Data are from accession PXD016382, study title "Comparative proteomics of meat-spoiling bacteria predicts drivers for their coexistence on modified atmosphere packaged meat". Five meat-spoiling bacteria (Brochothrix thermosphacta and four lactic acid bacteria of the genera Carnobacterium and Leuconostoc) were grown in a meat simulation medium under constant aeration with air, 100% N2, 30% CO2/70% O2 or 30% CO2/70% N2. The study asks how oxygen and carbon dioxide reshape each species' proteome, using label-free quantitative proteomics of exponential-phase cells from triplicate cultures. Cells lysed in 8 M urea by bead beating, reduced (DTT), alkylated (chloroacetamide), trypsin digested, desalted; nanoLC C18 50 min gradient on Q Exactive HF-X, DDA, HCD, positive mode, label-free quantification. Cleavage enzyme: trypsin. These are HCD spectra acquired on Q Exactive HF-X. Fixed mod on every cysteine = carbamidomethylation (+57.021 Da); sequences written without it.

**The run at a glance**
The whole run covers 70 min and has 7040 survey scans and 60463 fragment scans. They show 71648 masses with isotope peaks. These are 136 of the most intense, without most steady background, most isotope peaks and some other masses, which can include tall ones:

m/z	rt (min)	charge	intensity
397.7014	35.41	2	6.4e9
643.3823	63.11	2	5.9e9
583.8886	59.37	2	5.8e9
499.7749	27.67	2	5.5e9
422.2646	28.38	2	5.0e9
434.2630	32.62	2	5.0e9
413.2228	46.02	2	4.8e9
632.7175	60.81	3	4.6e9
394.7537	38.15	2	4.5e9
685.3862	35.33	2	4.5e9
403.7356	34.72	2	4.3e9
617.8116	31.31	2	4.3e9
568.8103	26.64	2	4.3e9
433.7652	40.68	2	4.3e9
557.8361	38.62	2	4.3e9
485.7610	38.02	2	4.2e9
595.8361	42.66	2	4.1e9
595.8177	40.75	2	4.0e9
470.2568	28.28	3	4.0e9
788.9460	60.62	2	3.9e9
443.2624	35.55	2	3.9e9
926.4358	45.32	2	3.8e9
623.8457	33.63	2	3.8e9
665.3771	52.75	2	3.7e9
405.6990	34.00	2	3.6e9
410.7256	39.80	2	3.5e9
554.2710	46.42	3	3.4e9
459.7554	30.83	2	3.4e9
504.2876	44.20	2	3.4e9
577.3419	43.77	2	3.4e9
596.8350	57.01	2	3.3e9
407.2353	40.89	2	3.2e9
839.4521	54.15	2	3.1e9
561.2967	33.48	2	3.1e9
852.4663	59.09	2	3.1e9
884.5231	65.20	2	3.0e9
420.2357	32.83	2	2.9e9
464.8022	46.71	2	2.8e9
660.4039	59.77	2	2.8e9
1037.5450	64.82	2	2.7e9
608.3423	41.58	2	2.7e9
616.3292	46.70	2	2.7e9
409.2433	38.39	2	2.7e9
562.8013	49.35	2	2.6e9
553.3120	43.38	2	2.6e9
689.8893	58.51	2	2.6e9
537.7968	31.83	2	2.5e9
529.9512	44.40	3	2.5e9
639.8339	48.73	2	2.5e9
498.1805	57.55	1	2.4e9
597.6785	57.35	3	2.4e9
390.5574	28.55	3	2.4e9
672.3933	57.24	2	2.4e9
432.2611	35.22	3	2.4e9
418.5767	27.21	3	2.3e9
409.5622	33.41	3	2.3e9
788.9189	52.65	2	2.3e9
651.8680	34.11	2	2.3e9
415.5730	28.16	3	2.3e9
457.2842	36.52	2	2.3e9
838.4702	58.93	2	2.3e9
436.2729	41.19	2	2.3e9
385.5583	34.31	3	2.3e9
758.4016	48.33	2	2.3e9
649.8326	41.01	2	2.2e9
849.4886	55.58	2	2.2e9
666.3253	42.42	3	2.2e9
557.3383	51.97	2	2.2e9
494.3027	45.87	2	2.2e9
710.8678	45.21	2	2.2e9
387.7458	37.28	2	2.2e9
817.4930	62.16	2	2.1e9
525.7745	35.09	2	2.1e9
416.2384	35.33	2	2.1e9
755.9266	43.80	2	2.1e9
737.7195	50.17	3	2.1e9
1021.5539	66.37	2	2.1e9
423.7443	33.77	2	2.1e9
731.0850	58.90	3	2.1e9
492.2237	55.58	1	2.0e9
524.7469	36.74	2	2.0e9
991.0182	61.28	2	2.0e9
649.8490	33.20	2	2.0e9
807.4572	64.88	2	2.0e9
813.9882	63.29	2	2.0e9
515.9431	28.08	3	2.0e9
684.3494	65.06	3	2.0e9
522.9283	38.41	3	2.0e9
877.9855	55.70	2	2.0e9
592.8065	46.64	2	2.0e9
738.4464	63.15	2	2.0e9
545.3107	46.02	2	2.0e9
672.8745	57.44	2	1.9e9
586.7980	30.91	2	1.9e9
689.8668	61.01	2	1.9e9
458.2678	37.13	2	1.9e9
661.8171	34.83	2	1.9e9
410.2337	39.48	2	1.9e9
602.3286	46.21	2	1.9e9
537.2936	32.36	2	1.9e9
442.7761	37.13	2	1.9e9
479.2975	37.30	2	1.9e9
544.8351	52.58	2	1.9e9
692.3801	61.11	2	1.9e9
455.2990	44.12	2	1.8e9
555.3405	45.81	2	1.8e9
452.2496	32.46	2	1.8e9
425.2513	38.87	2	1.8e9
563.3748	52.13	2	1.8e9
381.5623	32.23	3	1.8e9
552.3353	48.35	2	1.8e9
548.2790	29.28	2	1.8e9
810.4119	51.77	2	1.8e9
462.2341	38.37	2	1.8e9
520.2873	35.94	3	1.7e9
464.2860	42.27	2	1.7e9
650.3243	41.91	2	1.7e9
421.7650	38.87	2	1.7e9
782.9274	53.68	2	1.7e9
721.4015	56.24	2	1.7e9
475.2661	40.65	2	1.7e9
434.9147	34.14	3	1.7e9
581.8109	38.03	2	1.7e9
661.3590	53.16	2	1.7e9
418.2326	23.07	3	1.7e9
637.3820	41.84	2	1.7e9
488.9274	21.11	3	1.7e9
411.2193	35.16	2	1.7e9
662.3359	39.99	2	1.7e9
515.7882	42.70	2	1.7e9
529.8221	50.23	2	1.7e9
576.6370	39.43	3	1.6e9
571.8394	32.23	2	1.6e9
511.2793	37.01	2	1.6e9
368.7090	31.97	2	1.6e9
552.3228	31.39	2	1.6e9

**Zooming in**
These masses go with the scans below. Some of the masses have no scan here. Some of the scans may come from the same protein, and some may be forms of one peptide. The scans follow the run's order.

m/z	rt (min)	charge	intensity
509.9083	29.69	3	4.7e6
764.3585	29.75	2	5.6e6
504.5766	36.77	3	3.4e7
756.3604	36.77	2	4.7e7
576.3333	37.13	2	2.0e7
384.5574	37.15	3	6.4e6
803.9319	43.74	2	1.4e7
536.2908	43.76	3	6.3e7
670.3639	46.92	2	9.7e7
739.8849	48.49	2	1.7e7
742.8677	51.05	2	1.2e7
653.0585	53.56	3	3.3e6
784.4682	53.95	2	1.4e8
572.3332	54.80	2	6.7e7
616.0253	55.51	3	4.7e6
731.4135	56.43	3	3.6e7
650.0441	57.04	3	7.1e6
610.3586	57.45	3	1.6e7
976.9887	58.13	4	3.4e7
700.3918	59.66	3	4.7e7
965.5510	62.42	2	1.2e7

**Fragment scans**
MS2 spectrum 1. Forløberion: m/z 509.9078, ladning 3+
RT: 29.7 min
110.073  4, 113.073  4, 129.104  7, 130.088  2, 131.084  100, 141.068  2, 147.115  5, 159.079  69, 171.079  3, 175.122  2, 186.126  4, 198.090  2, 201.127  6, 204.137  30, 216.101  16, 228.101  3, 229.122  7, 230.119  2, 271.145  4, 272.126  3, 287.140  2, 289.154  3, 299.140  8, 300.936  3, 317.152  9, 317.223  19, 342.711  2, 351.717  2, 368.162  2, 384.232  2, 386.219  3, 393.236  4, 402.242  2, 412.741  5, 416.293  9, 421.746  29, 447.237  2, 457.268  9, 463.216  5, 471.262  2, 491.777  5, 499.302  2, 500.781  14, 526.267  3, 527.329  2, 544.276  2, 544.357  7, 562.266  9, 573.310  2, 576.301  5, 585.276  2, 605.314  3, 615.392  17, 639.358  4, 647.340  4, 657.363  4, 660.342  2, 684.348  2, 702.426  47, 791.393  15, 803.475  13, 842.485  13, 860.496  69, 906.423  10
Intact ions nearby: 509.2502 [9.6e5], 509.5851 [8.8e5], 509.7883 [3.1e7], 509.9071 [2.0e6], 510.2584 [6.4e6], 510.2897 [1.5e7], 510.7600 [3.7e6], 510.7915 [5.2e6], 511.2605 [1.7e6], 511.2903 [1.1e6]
Peak annotations: 175.12 [y1 +R] | 447.24 [y4 +NTG] | 562.27 [y5 +D] | 605.31 [b6] | 110.07 [imm H]
Hits:
1. HPAALDM(ox)DVDNTGR | 0.90
Source protein: Formate--tetrahydrofolate ligase (fhs, A0A2X0RNJ5)

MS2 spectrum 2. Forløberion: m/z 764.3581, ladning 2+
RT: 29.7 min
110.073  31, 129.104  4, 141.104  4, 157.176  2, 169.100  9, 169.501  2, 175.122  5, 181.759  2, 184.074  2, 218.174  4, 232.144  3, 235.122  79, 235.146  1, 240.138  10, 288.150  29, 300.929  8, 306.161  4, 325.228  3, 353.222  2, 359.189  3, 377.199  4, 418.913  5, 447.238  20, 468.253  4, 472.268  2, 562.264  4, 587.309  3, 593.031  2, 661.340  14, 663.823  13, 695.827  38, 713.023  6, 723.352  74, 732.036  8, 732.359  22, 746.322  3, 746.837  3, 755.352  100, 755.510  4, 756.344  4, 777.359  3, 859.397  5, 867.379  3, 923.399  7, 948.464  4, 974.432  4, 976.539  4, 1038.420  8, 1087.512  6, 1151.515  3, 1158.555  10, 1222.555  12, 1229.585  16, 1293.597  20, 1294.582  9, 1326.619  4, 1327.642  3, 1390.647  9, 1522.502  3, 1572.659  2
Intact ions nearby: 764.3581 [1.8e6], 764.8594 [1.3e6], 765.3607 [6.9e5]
Same neutral mass as scan 1, at another charge and at about the same time. Shared peaks include that scan's y1, y4 and y5.
Peak annotations: 175.12 [y1 +R] | 232.14 [y2 +G] | 447.24 [y4 +NT] | 562.26 [y5 +D] | 661.34 [y6 +V] | 923.40 [y8 +M(ox)D] | 1151.52 [y10 +LD] | 1222.56 [y11 +A] | 1293.60 [y12 +A] | 1390.65 [y13 +P] | 695.83 [y13²⁺] | 235.12 [b2 +HP] | 306.16 [b3 +A] | 377.20 [b4 +A] | 867.38 [b8] | 859.40 [y8-CH4SO] | 974.43 [y9-CH4SO] | 1087.51 [y10-CH4SO] | 1158.56 [y11-CH4SO] | 663.82 [y13-CH4SO²⁺] | 288.15 [b3-H2O] | 359.19 [b4-H2O] | 732.36 [precursor-CH4SO²⁺] | 755.35 [precursor-H2O²⁺] | 141.10 [PA-CO internal] | 169.10 [PA internal] | 240.14 [PAA internal] | 353.22 [PAAL internal] | 468.25 [PAALD internal] | 110.07 [imm H]
Hits:
1. HPAALDM(ox)DVDNTGR | 0.99
Source protein: Formate--tetrahydrofolate ligase (fhs, A0A2X0RNJ5)

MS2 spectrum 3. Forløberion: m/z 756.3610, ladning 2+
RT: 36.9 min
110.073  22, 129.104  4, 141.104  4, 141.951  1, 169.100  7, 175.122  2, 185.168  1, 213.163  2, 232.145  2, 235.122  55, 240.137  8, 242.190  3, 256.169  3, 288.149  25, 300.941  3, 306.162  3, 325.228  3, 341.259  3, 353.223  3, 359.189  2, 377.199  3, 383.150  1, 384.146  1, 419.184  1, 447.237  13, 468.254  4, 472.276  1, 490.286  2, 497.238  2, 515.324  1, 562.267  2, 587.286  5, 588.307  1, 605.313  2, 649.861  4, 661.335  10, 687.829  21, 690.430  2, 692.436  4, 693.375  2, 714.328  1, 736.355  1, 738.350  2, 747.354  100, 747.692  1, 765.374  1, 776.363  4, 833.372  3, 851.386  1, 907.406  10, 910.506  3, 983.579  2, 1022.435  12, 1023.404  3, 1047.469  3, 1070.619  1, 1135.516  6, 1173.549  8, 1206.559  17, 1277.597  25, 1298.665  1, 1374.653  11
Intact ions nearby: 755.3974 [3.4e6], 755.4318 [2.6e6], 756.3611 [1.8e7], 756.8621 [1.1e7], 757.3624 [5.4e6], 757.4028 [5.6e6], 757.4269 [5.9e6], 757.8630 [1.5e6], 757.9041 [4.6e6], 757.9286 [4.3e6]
Compared with scan 1, the neutral mass is about 15.99 Da lighter. Shared peaks include scan 1's b6, y1, y4 and y5.
Peak annotations: 175.12 [y1 +R] | 232.15 [y2 +G] | 447.24 [y4 +NT] | 562.27 [y5 +D] | 661.34 [y6 +V] | 776.36 [y7 +D] | 907.41 [y8 +M] | 1022.44 [y9 +D] | 1135.52 [y10 +L] | 1206.56 [y11 +A] | 1277.60 [y12 +A] | 1374.65 [y13 +P] | 687.83 [y13²⁺] | 235.12 [b2 +HP] | 306.16 [b3 +A] | 377.20 [b4 +A] | 490.29 [b5 +L] | 605.31 [b6 +D] | 736.36 [b7 +M] | 851.39 [b8 +D] | 288.15 [b3-H2O] | 359.19 [b4-H2O] | 472.28 [b5-H2O] | 833.37 [b8-H2O] | 1047.47 [b10-H2O] | 747.35 [precursor-H2O²⁺] | 141.10 [PA-CO internal] | 169.10 [PA internal] | 240.14 [PAA internal] | 256.17 [AAL internal] | 353.22 [PAAL internal] | 468.25 [PAALD internal] | 110.07 [imm H]
Hits:
1. HPAALDMDVDNTGR | 0.99
Source protein: Formate--tetrahydrofolate ligase (fhs, A0A2X0RNJ5)

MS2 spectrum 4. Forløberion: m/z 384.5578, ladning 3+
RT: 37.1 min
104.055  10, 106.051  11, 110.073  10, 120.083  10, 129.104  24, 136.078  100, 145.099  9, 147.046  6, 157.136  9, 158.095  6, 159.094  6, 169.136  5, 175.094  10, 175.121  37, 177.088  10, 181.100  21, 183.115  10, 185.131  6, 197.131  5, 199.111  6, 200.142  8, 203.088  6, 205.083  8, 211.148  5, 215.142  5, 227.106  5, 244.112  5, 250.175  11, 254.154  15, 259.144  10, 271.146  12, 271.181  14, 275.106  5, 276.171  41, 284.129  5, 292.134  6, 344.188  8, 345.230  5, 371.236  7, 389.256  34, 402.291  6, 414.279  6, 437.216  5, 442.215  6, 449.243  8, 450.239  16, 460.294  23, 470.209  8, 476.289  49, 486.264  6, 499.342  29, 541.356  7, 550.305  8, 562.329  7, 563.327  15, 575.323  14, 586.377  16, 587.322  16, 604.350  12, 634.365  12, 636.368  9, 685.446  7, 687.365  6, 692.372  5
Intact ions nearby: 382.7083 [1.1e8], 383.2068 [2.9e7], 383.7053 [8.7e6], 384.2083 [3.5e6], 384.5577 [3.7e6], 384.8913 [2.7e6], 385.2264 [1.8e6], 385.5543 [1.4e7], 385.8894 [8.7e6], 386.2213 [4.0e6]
Peak annotations: 175.12 [y1 +R] | 276.17 [y2 +T] | 389.26 [y3 +L] | 460.29 [y4 +A] | 575.32 [y5 +D] | 200.14 [b2 +AK] | 414.28 [b4 +LT] | 692.37 [b6 +YD] | 158.10 [y1-NH3] | 259.14 [y2-NH3] | 183.12 [b2-NH3] | 136.08 [imm Y]
Hits:
1. AKLTYDALTR | 0.99
Source protein: Formate--tetrahydrofolate ligase (fhs, A0A2X0RNJ5)

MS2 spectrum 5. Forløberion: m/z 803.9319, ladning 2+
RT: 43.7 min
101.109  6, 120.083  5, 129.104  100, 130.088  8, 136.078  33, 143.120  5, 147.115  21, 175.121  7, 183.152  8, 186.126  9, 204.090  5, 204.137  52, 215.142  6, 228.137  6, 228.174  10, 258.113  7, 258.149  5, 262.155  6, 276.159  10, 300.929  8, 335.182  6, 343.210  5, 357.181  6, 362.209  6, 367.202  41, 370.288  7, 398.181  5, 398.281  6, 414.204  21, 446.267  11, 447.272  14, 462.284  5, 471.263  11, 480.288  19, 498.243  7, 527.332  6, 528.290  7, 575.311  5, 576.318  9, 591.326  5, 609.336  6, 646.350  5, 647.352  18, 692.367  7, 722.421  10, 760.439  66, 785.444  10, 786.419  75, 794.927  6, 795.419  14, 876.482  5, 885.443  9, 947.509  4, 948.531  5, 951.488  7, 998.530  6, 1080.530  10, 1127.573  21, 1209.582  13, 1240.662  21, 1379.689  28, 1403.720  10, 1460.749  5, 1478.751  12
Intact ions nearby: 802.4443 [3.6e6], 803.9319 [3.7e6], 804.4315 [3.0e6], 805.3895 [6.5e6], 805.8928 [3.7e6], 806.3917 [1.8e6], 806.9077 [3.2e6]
Peak annotations: 147.12 [y1 +K] | 204.14 [y2 +G] | 367.20 [y3 +Y] | 480.29 [y4 +L] | 609.34 [y5 +E] | 722.42 [y6 +L] | 951.49 [y8 +ND] | 1080.53 [y9 +E] | 1209.58 [y10 +E] | 1379.69 [y12 +GL] | 1478.75 [y13 +V] | 228.17 [b2 +KV] | 398.28 [b4 +GL] | 527.33 [b5 +E] | 885.44 [b8 +END] | 998.53 [b9 +L] | 1127.57 [b10 +E] | 1240.66 [b11 +L] | 1403.72 [b12 +Y] | 1460.75 [b13 +G] | 129.10 [y1-H2O] | 130.09 [y1-NH3] | 186.13 [y2-H2O] | 591.33 [y5-H2O] | 101.11 [a1] | 370.29 [a4] | 794.93 [precursor-H2O²⁺] | 795.42 [precursor-NH3²⁺] | 136.08 [imm Y]
Hits:
1. KVGLEENDLELYGK | 0.99
Source protein: Formate--tetrahydrofolate ligase (fhs, A0A2X0RNJ5)

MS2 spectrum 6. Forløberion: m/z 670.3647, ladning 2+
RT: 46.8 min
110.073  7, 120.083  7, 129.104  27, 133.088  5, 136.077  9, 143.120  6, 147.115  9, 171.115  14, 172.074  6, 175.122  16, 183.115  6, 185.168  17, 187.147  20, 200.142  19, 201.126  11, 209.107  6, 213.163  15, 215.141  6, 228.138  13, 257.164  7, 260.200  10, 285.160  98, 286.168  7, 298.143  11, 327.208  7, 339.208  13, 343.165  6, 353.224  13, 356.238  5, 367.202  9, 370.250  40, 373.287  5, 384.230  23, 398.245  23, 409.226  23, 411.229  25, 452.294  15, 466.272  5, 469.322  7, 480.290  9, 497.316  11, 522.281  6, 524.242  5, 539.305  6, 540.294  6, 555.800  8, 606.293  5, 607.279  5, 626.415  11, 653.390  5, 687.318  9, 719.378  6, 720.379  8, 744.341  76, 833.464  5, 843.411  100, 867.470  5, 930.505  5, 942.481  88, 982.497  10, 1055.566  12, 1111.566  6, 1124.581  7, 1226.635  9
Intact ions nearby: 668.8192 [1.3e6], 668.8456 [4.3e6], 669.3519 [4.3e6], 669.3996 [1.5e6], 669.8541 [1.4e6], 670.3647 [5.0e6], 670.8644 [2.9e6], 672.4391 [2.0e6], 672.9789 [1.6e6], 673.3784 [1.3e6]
Peak annotations: 175.12 [y1 +R] | 409.23 [y3 +YA] | 687.32 [y5 +YD] | 744.34 [y6 +G] | 843.41 [y7 +V] | 942.48 [y8 +V] | 1055.57 [y9 +I] | 1226.64 [y11 +GN] | 171.12 [b2 +IG] | 285.16 [b3 +N] | 398.25 [b4 +I] | 497.32 [b5 +V] | 480.29 [b5-NH3] | 143.12 [a2] | 257.16 [a3] | 370.25 [a4] | 469.32 [a5] | 172.07 [GN internal] | 185.17 [IV-CO internal] | 200.14 [NI-CO internal] | 213.16 [IV internal] | 228.14 [NI internal] | 327.21 [NIV internal] | 384.23 [GNIV internal] | 136.08 [imm Y]
Hits:
1. IGNIVVGYDYAR | 0.99
Source protein: Formate--tetrahydrofolate ligase (fhs, A0A2X0RNJ5)

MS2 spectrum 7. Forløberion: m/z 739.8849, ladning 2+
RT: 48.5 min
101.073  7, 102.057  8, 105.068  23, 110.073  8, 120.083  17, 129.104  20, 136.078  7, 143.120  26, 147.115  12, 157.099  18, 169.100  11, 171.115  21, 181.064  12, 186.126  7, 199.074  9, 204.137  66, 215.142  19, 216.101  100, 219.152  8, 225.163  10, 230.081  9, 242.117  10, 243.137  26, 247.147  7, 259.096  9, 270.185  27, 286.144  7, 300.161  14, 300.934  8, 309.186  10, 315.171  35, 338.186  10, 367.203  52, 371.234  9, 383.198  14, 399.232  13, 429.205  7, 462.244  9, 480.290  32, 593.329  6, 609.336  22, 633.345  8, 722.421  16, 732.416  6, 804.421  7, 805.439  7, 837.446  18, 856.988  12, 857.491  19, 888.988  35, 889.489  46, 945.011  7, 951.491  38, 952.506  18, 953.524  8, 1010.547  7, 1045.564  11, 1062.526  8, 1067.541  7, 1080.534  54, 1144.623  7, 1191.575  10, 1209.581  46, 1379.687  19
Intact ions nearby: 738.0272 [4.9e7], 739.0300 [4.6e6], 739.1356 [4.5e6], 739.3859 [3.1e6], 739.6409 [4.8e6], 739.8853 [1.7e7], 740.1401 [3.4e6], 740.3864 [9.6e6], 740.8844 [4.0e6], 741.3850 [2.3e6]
Compared with scan 5, the neutral mass is about 128.09 Da lighter. Recurring here: scan 5's y3, y4, y5, y6, y8, y9, y10 and y12. Moved by the same mass: scan 5's b4 to 270.19 (b3 here), b5 to 399.23 (b4 here).
Peak annotations: 147.12 [y1 +K] | 204.14 [y2 +G] | 367.20 [y3 +Y] | 480.29 [y4 +L] | 609.34 [y5 +E] | 722.42 [y6 +L] | 837.45 [y7 +D] | 951.49 [y8 +N] | 1080.53 [y9 +E] | 1209.58 [y10 +E] | 1379.69 [y12 +GL] | 157.10 [b2 +VG] | 270.19 [b3 +L] | 399.23 [b4 +E] | 186.13 [y2-H2O] | 1062.53 [y9-H2O] | 1191.58 [y10-H2O] | 129.10 [a2] | 371.23 [a4] | 143.12 [GL-CO internal] | 171.12 [GL internal] | 215.14 [LE-CO internal] | 230.08 [ND internal] | 243.14 [LE internal] | 259.10 [EE internal] | 300.16 [GLE internal] | 429.21 [GLEE internal] | 102.06 [imm E] | 136.08 [imm Y]
Hits:
1. VGLEENDLELYGK | 0.99
Source protein: Formate--tetrahydrofolate ligase (fhs, A0A2X0RNJ5)

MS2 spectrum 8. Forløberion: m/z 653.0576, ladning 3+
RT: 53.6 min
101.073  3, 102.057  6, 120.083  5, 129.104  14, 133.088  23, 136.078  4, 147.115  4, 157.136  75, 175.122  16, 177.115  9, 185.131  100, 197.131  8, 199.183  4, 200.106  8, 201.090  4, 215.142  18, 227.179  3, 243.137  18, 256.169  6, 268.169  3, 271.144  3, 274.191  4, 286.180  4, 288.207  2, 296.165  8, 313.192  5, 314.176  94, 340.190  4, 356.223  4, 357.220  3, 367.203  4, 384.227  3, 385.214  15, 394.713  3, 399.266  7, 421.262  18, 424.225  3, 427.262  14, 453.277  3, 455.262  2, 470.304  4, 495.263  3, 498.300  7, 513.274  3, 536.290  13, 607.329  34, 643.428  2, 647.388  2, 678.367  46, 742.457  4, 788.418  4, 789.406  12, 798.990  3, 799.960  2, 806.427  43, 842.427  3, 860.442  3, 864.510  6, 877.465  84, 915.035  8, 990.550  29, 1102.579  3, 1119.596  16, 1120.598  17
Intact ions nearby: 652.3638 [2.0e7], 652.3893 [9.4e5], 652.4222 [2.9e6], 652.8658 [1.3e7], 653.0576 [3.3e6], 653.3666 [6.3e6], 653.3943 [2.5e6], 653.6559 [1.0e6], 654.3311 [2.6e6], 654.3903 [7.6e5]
Peak annotations: 147.12 [y1 +K] | 798.99 [y15²⁺] | 864.51 [y16²⁺ +M] | 915.04 [y17²⁺ +T] | 120.08 [imm F]
Hits:
1. KTMIALREPSLGPVFGLK | 0.50
2. anything else | 0.50
Source protein: Formate--tetrahydrofolate ligase (fhs, A0A2X0RNJ5), if the peptide is right

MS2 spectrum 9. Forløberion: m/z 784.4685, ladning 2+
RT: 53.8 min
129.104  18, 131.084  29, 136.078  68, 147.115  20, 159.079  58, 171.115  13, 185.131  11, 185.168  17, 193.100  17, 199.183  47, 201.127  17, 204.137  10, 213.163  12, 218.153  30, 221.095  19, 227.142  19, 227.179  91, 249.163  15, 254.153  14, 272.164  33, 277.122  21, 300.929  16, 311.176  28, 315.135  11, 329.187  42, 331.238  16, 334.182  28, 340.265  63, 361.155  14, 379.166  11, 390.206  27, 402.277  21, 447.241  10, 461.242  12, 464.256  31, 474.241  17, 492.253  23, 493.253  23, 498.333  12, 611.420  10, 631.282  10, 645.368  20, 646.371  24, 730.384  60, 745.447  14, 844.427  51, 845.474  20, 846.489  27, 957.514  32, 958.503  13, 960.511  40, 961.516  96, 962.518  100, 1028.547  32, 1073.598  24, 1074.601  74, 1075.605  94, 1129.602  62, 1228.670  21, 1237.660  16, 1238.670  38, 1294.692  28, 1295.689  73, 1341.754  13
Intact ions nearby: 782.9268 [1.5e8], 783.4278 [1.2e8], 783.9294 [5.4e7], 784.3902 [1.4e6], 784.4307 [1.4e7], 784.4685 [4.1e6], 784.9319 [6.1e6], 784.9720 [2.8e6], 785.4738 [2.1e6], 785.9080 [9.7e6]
Peak annotations: 147.12 [y1 +K] | 204.14 [y2 +G] | 390.21 [y4 +GE] | 461.24 [y5 +A] | 730.38 [y8 +PTA] | 844.43 [y9 +N] | 957.51 [y10 +I] | 1028.55 [y11 +A] | 1129.60 [y12 +T] | 1228.67 [y13 +V] | 1341.75 [y14 +L] | 227.18 [b2 +LI] | 340.27 [b3 +L] | 611.42 [b6 +VTA] | 129.10 [y1-H2O] | 199.18 [a2] | 315.14 [AGEG internal]
Hits:
1. LILVTAINPTAAGEGK | 0.99
Source protein: Formate--tetrahydrofolate ligase (fhs, A0A2X0RNJ5)
Another precursor seems to contribute: SALGYIDTVNEAIAK/2 at m/z 782.92, with 159.08 [b2] | 218.15 [y2] | 272.16 [b3] | 329.19 [b4] | 331.24 [y3] | 402.28 [y4] | 492.25 [b5] | 645.37 [y6] | 960.51 [y9] | 1073.60 [y10]

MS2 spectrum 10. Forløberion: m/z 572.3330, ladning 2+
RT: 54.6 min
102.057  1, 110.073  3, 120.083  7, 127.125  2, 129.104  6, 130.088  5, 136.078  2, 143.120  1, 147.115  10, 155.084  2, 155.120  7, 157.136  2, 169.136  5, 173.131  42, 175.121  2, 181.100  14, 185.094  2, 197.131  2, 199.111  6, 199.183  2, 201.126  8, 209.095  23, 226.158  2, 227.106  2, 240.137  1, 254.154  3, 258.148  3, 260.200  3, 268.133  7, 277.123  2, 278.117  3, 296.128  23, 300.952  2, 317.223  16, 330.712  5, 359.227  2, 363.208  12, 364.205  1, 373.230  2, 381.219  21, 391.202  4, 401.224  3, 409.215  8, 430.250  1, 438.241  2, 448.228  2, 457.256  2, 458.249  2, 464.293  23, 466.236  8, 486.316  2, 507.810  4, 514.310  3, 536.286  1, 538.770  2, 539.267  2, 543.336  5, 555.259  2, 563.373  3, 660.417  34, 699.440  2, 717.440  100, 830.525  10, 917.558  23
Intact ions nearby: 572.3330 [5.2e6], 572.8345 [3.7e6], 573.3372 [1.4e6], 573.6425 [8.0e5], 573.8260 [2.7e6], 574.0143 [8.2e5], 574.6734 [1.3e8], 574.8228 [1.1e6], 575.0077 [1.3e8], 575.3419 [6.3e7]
Peak annotations: 147.12 [y1 +K] | 260.20 [y2 +L] | 317.22 [y3 +G] | 464.29 [y4 +F] | 660.42 [y6 +PV] | 330.71 [y6²⁺] | 717.44 [y7 +G] | 359.23 [y7²⁺] | 830.53 [y8 +L] | 917.56 [y9 +S] | 507.81 [y10²⁺ +P] | 227.11 [b2 +EP] | 129.10 [y1-H2O] | 130.09 [y1-NH3] | 209.10 [b2-H2O] | 296.13 [b3-H2O] | 409.22 [b4-H2O] | 466.24 [b5-H2O] | 102.06 [a1] | 199.11 [a2] | 155.08 [GP internal] | 169.14 [PV-CO internal] | 173.13 [SL-CO internal] | 185.09 [PS internal] | 197.13 [PV internal] | 201.13 [SL internal] | 240.14 [SLG-H2O internal] | 254.15 [GPV internal] | 258.15 [SLG internal] | 401.22 [GPVF internal] | 514.31 [PVFGL internal] | 120.08 [imm F]
Hits:
1. EPSLGPVFGLK | 0.99
Source protein: Formate--tetrahydrofolate ligase (fhs, A0A2X0RNJ5)

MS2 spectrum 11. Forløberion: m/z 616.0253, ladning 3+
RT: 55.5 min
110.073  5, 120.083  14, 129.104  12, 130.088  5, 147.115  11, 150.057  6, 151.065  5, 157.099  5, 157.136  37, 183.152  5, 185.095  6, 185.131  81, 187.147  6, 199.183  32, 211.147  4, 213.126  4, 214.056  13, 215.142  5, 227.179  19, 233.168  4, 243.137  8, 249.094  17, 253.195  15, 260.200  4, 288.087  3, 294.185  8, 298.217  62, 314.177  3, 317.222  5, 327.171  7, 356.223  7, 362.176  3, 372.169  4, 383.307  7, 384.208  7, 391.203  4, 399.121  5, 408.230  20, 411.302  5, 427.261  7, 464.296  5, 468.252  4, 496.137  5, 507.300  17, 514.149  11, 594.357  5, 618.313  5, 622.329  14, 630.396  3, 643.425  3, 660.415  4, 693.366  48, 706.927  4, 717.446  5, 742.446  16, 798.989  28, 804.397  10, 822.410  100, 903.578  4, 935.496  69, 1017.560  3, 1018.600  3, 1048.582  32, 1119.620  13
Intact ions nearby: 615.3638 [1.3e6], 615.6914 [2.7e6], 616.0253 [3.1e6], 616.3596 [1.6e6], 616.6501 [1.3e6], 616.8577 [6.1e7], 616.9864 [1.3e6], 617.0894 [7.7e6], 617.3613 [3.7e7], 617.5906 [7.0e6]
Peak annotations: 147.12 [y1 +K] | 260.20 [y2 +L] | 317.22 [y3 +G] | 464.30 [y4 +F] | 660.42 [y6 +PV] | 717.45 [y7 +G] | 706.93 [y13²⁺] | 742.45 [y14²⁺ +A] | 798.99 [y15²⁺ +I] | 249.09 [b2 +TM(ox)] | 362.18 [b3 +I] | 129.10 [y1-H2O] | 130.09 [y1-NH3] | 185.10 [b2-CH4SO] | 594.36 [precursor-CH4SO³⁺] | 120.08 [imm F]
Hits:
1. TM(ox)IALREPSLGPVFGLK isolated at M+1 | 0.90
Source protein: Formate--tetrahydrofolate ligase (fhs, A0A2X0RNJ5)

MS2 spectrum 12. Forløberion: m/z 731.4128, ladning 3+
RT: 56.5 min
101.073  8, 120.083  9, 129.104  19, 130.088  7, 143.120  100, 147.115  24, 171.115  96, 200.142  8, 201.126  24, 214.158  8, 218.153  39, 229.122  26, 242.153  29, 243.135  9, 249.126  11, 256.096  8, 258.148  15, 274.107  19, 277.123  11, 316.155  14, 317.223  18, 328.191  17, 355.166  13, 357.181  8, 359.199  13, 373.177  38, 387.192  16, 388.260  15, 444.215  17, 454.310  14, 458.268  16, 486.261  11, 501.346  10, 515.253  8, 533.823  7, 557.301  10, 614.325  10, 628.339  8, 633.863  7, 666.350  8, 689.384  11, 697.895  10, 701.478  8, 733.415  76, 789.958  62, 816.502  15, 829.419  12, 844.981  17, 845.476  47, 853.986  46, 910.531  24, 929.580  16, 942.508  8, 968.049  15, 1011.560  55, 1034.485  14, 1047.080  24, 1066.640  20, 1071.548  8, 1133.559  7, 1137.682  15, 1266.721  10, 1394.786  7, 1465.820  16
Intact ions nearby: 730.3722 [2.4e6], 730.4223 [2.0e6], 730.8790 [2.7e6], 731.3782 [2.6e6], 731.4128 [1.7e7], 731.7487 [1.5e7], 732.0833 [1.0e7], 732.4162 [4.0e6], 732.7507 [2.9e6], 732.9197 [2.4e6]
Peak annotations: 147.12 [y1 +K] | 218.15 [y2 +A] | 317.22 [y3 +V] | 388.26 [y4 +A] | 501.35 [y5 +L] | 816.50 [y8 +DSI] | 929.58 [y9 +L] | 1066.64 [y10 +H] | 533.82 [y10²⁺] | 1137.68 [y11 +A] | 1266.72 [y12 +E] | 633.86 [y12²⁺] | 1394.79 [y13 +Q] | 697.90 [y13²⁺] | 1465.82 [y14 +A] | 733.42 [y14²⁺] | 789.96 [y15²⁺ +I] | 853.99 [y16²⁺ +Q] | 910.53 [y17²⁺ +I] | 968.05 [y18²⁺ +D] | 1011.56 [y19²⁺ +S] | 1047.08 [y20²⁺ +A] | 171.12 [b2 +VA] | 258.15 [b3 +S] | 373.18 [b4 +D] | 486.26 [b5 +I] | 614.33 [b6 +Q] | 129.10 [y1-H2O] | 130.09 [y1-NH3] | 200.14 [y2-H2O] | 201.13 [y2-NH3] | 689.38 [y13-NH3²⁺] | 844.98 [y16-H2O²⁺] | 845.48 [y16-NH3²⁺] | 355.17 [b4-H2O] | 143.12 [a2] | 458.27 [a5] | 214.16 [IQ-CO internal] | 229.12 [DI internal] | 242.15 [IQ internal] | 256.10 [ASD-H2O internal] | 274.11 [ASD internal] | 316.16 [SDI internal] | 357.18 [DIQ internal] | 387.19 [ASDI internal] | 444.22 [SDIQ internal] | 101.07 [imm Q]
Hits:
1. VASDIQIAQEAHLDSILAVAK | 0.99
Source protein: Formate--tetrahydrofolate ligase (fhs, A0A2X0RNJ5)

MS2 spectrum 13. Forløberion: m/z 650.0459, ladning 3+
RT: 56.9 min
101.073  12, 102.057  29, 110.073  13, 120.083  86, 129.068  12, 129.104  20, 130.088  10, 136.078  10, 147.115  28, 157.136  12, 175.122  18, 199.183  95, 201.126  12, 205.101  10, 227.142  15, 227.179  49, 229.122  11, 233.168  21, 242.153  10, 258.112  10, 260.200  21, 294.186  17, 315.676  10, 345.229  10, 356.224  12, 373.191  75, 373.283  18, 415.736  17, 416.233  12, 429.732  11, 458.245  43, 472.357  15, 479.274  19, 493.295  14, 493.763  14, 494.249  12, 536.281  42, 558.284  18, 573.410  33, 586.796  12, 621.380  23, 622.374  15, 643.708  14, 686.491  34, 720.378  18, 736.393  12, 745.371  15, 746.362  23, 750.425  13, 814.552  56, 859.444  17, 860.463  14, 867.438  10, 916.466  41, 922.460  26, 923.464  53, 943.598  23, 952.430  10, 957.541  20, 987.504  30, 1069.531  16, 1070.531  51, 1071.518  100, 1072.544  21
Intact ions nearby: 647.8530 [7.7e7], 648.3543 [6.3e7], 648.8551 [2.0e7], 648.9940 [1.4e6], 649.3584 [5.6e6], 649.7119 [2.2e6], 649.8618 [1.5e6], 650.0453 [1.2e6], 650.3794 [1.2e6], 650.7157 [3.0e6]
Peak annotations: 147.12 [y1 +K] | 260.20 [y2 +L] | 373.28 [y3 +L] | 472.36 [y4 +V] | 573.41 [y5 +T] | 686.49 [y6 +L] | 814.55 [y8 +GA] | 943.60 [y9 +E] | 129.10 [y1-H2O] | 130.09 [y1-NH3] | 315.68 [b6-H2O²⁺] | 745.37 [b7-H2O] | 746.36 [b7-NH3] | 373.19 [b7-H2O²⁺] | 859.44 [b8-NH3] | 429.73 [b8-H2O²⁺] | 916.47 [b9-NH3] | 458.25 [b9-H2O²⁺] | 987.50 [b10-NH3] | 493.76 [b10-H2O²⁺] | 558.28 [b11-H2O²⁺] | 586.80 [b12-H2O²⁺] | 101.07 [a1] | 643.71 [precursor-H2O³⁺] | 242.15 [IGA internal] | 258.11 [GAE internal] | 102.06 [imm E] | 110.07 [imm H]
Hits:
1. QPITAHDIGAEGALTVLLK isolated at M+1 | 0.90
Source protein: Formate--tetrahydrofolate ligase (fhs, A0A2X0RNJ5)

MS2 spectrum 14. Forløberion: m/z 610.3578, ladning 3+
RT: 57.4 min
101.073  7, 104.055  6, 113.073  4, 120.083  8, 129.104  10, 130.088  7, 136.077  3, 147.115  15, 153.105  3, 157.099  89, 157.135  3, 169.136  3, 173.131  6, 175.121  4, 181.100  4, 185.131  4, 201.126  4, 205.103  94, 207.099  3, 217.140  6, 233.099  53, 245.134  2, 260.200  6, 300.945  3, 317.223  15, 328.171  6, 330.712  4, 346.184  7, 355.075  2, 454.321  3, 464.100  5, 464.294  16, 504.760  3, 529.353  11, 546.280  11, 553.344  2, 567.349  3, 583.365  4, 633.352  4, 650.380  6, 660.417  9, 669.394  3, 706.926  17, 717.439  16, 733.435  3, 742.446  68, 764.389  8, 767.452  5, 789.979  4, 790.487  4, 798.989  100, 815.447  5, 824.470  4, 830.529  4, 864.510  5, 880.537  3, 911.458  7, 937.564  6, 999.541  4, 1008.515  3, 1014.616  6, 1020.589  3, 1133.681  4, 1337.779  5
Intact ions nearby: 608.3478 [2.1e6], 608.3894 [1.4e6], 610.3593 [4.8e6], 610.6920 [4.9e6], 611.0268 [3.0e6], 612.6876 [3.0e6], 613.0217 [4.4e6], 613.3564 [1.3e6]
Compared with scan 10, the neutral mass is about 685.40 Da heavier. Recurring here: that scan's y1, y2, y3, y4, y6, y6²⁺, y7 and y8.
Peak annotations: 147.12 [y1 +K] | 260.20 [y2 +L] | 317.22 [y3 +G] | 464.29 [y4 +F] | 660.42 [y6 +PV] | 330.71 [y6²⁺] | 717.44 [y7 +G] | 830.53 [y8 +L] | 1014.62 [y10 +PS] | 650.38 [y12²⁺ +RE] | 706.93 [y13²⁺ +L] | 742.45 [y14²⁺ +A] | 798.99 [y15²⁺ +I] | 864.51 [y16²⁺ +M] | 233.10 [b2 +TM] | 346.18 [b3 +I] | 999.54 [b9] | 129.10 [y1-H2O] | 130.09 [y1-NH3] | 733.44 [y14-H2O²⁺] | 789.98 [y15-H2O²⁺] | 328.17 [b3-H2O] | 205.10 [a2] | 157.14 [IA-CO internal] | 173.13 [SL-CO internal] | 185.13 [IA internal] | 201.13 [SL internal] | 217.14 [MI-CO internal] | 245.13 [MI internal] | 454.32 [IALR internal] | 104.06 [imm M] | 120.08 [imm F] | 790.49 [y15-H2O²⁺+i]
Hits:
1. TMIALREPSLGPVFGLK | 0.99
Source protein: Formate--tetrahydrofolate ligase (fhs, A0A2X0RNJ5)

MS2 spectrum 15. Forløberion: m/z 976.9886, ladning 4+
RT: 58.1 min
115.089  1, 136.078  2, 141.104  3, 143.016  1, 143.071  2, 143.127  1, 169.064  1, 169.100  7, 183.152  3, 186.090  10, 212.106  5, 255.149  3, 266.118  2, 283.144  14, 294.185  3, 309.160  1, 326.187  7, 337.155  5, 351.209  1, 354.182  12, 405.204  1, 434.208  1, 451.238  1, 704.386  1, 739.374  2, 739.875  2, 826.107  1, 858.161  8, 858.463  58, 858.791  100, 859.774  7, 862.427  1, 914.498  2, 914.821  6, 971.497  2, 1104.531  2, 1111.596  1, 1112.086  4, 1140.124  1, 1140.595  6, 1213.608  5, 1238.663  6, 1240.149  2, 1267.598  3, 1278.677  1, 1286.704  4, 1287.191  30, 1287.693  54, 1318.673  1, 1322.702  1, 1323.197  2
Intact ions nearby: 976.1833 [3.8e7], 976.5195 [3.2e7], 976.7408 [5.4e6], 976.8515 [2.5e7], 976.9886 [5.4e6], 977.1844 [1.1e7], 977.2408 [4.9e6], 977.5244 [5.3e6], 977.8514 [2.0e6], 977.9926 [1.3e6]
Peak annotations: 405.20 [y3 +EEK] | 862.43 [y7] | 1318.67 [b26²⁺] | 739.37 [b16-NH3²⁺] | 136.08 [imm Y] | 739.88 [b16-NH3²⁺+i]
Hits:
1. GGNGGLDLADKVVNAIDEHTGTYQPIYDQEQSIEEK isolated at M+1 | 0.25
2. GGN(deam)GGLDLADKVVNAIDEHTGTYQPIYDQEQSIEEK | 0.05
3. anything else | 0.70
Source protein: Formate--tetrahydrofolate ligase (fhs, A0A2X0RNJ5), if the peptide is right

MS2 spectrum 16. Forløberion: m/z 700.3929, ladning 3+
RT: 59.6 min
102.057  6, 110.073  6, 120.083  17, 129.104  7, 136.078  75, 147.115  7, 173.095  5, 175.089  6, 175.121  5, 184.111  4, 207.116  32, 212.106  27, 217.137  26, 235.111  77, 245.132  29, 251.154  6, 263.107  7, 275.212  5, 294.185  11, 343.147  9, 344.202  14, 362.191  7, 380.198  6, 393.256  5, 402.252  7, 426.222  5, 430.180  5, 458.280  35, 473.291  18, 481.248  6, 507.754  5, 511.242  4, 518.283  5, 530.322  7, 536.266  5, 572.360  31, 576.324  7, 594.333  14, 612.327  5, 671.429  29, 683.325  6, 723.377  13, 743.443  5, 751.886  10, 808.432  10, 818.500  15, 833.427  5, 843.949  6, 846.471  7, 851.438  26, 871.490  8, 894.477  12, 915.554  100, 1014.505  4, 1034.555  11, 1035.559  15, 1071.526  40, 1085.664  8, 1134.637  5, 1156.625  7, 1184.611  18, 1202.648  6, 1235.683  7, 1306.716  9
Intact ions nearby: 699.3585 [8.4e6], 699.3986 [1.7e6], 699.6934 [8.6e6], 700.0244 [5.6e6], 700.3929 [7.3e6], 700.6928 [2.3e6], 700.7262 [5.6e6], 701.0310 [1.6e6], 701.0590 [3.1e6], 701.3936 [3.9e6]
Peak annotations: 175.12 [y1 +R] | 402.25 [y3 +IN] | 473.29 [y4 +A] | 572.36 [y5 +V] | 671.43 [y6 +V] | 818.50 [y7 +F] | 915.55 [y8 +P] | 458.28 [y8²⁺] | 1085.66 [y10 +GL] | 251.15 [b2 +HI] | 380.20 [b3 +E] | 481.25 [b4 +T] | 594.33 [b5 +I] | 723.38 [b6 +E] | 362.19 [b6²⁺] | 851.44 [b7 +Q] | 426.22 [b7²⁺] | 1014.51 [b8 +Y] | 507.75 [b8²⁺] | 1071.53 [b9 +G] | 536.27 [b9²⁺] | 1184.61 [b10 +L] | 576.32 [b5-H2O] | 833.43 [b7-H2O] | 217.14 [PF-CO internal] | 245.13 [PF internal] | 344.20 [PFV internal] | 102.06 [imm E] | 110.07 [imm H] | 120.08 [imm F] | 136.08 [imm Y]
Hits:
1. HIETIEQYGLPFVVAINR | 0.99
Source protein: Formate--tetrahydrofolate ligase (fhs, A0A2X0RNJ5)

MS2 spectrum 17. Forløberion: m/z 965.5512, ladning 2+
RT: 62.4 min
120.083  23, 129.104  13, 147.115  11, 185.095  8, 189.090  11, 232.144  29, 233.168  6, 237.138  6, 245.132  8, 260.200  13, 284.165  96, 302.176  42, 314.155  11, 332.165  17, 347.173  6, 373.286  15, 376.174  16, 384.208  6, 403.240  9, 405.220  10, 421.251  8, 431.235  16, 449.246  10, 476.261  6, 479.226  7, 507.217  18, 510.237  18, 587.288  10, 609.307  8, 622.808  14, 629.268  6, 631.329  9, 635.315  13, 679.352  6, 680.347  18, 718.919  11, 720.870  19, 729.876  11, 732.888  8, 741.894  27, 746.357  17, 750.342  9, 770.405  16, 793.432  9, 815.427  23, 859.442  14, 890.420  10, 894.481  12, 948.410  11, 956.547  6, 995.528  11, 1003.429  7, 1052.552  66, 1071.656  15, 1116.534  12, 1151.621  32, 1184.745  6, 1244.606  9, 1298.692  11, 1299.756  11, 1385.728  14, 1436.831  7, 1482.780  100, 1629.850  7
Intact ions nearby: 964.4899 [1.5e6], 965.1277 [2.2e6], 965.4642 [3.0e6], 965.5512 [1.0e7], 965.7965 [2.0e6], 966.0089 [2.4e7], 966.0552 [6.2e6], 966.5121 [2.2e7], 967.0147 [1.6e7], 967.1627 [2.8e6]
Peak annotations: 147.12 [y1 +K] | 260.20 [y2 +L] | 373.29 [y3 +L] | 1071.66 [y11] | 1184.75 [y12 +I] | 1436.83 [y14 +HD] | 718.92 [y14²⁺] | 631.33 [b6] | 746.36 [b7 +D] | 859.44 [b8 +I] | 587.29 [b12²⁺] | 1244.61 [b13 +A] | 622.81 [b13²⁺] | 679.35 [b14²⁺ +L] | 729.88 [b15²⁺ +T] | 129.10 [y1-H2O] | 405.22 [b4-H2O] | 476.26 [b5-H2O] | 720.87 [b15-H2O²⁺] | 770.41 [b16-H2O²⁺] | 956.55 [precursor-H2O²⁺]
Hits:
1. (pyro)-QPITAHDIGAEGALTVLLK | 0.99
Source protein: Formate--tetrahydrofolate ligase (fhs, A0A2X0RNJ5)
Another precursor seems to contribute: STIFPSFVGTTIAVYDGR/2 at m/z 966.01, with 189.09 [b2] | 232.14 [y2] | 302.18 [b3] | 347.17 [y3] | 449.25 [b4] | 510.24 [y4] | 609.31 [y5] | 680.35 [y6] | 793.43 [y7] | 894.48 [y8] | 995.53 [y9] | 1052.55 [y10] | 1151.62 [y11] | 1298.69 [y12] | 1385.73 [y13] | 1482.78 [y14] | 1629.85 [y15]

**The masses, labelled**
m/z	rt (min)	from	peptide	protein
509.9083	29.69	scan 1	HPAALDM(ox)DVDNTGR	fhs
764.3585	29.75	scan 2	HPAALDM(ox)DVDNTGR	fhs
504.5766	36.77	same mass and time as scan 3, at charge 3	HPAALDMDVDNTGR	fhs
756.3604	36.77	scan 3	HPAALDMDVDNTGR	fhs
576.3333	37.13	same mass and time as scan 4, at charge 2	AKLTYDALTR	fhs
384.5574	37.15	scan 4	AKLTYDALTR	fhs
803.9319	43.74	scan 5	KVGLEENDLELYGK	fhs
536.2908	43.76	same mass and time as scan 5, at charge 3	KVGLEENDLELYGK	fhs
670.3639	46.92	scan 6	IGNIVVGYDYAR	fhs
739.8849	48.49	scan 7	VGLEENDLELYGK	fhs
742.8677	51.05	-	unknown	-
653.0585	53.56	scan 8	KTMIALREPSLGPVFGLK (only a guess)	fhs, if the peptide is right
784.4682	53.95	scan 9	LILVTAINPTAAGEGK	fhs
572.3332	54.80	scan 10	EPSLGPVFGLK	fhs
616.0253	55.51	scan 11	TM(ox)IALREPSLGPVFGLK isolated at M+1	fhs
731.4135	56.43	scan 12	VASDIQIAQEAHLDSILAVAK	fhs
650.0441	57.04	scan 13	QPITAHDIGAEGALTVLLK isolated at M+1	fhs
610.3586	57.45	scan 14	TMIALREPSLGPVFGLK	fhs
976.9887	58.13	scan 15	GGNGGLDLADKVVNAIDEHTGTYQPIYDQEQSIEEK isolated at M+1 (only a guess)	fhs, if the peptide is right
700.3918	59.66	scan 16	HIETIEQYGLPFVVAINR	fhs
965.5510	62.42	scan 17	(pyro)-QPITAHDIGAEGALTVLLK	fhs

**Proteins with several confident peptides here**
- Scans 1, 2, 3, 4, 5, 6, 7, 9, 10, 11, 12, 13, 14, 16 and 17: 11 peptides of Formate--tetrahydrofolate ligase (fhs, A0A2X0RNJ5). These scans cover residues 2-36, 39-48, 58-73, 91-107, 221-251, 365-382 and 540-553 of its 558 residues. Scans 8 and 15 may belong here too.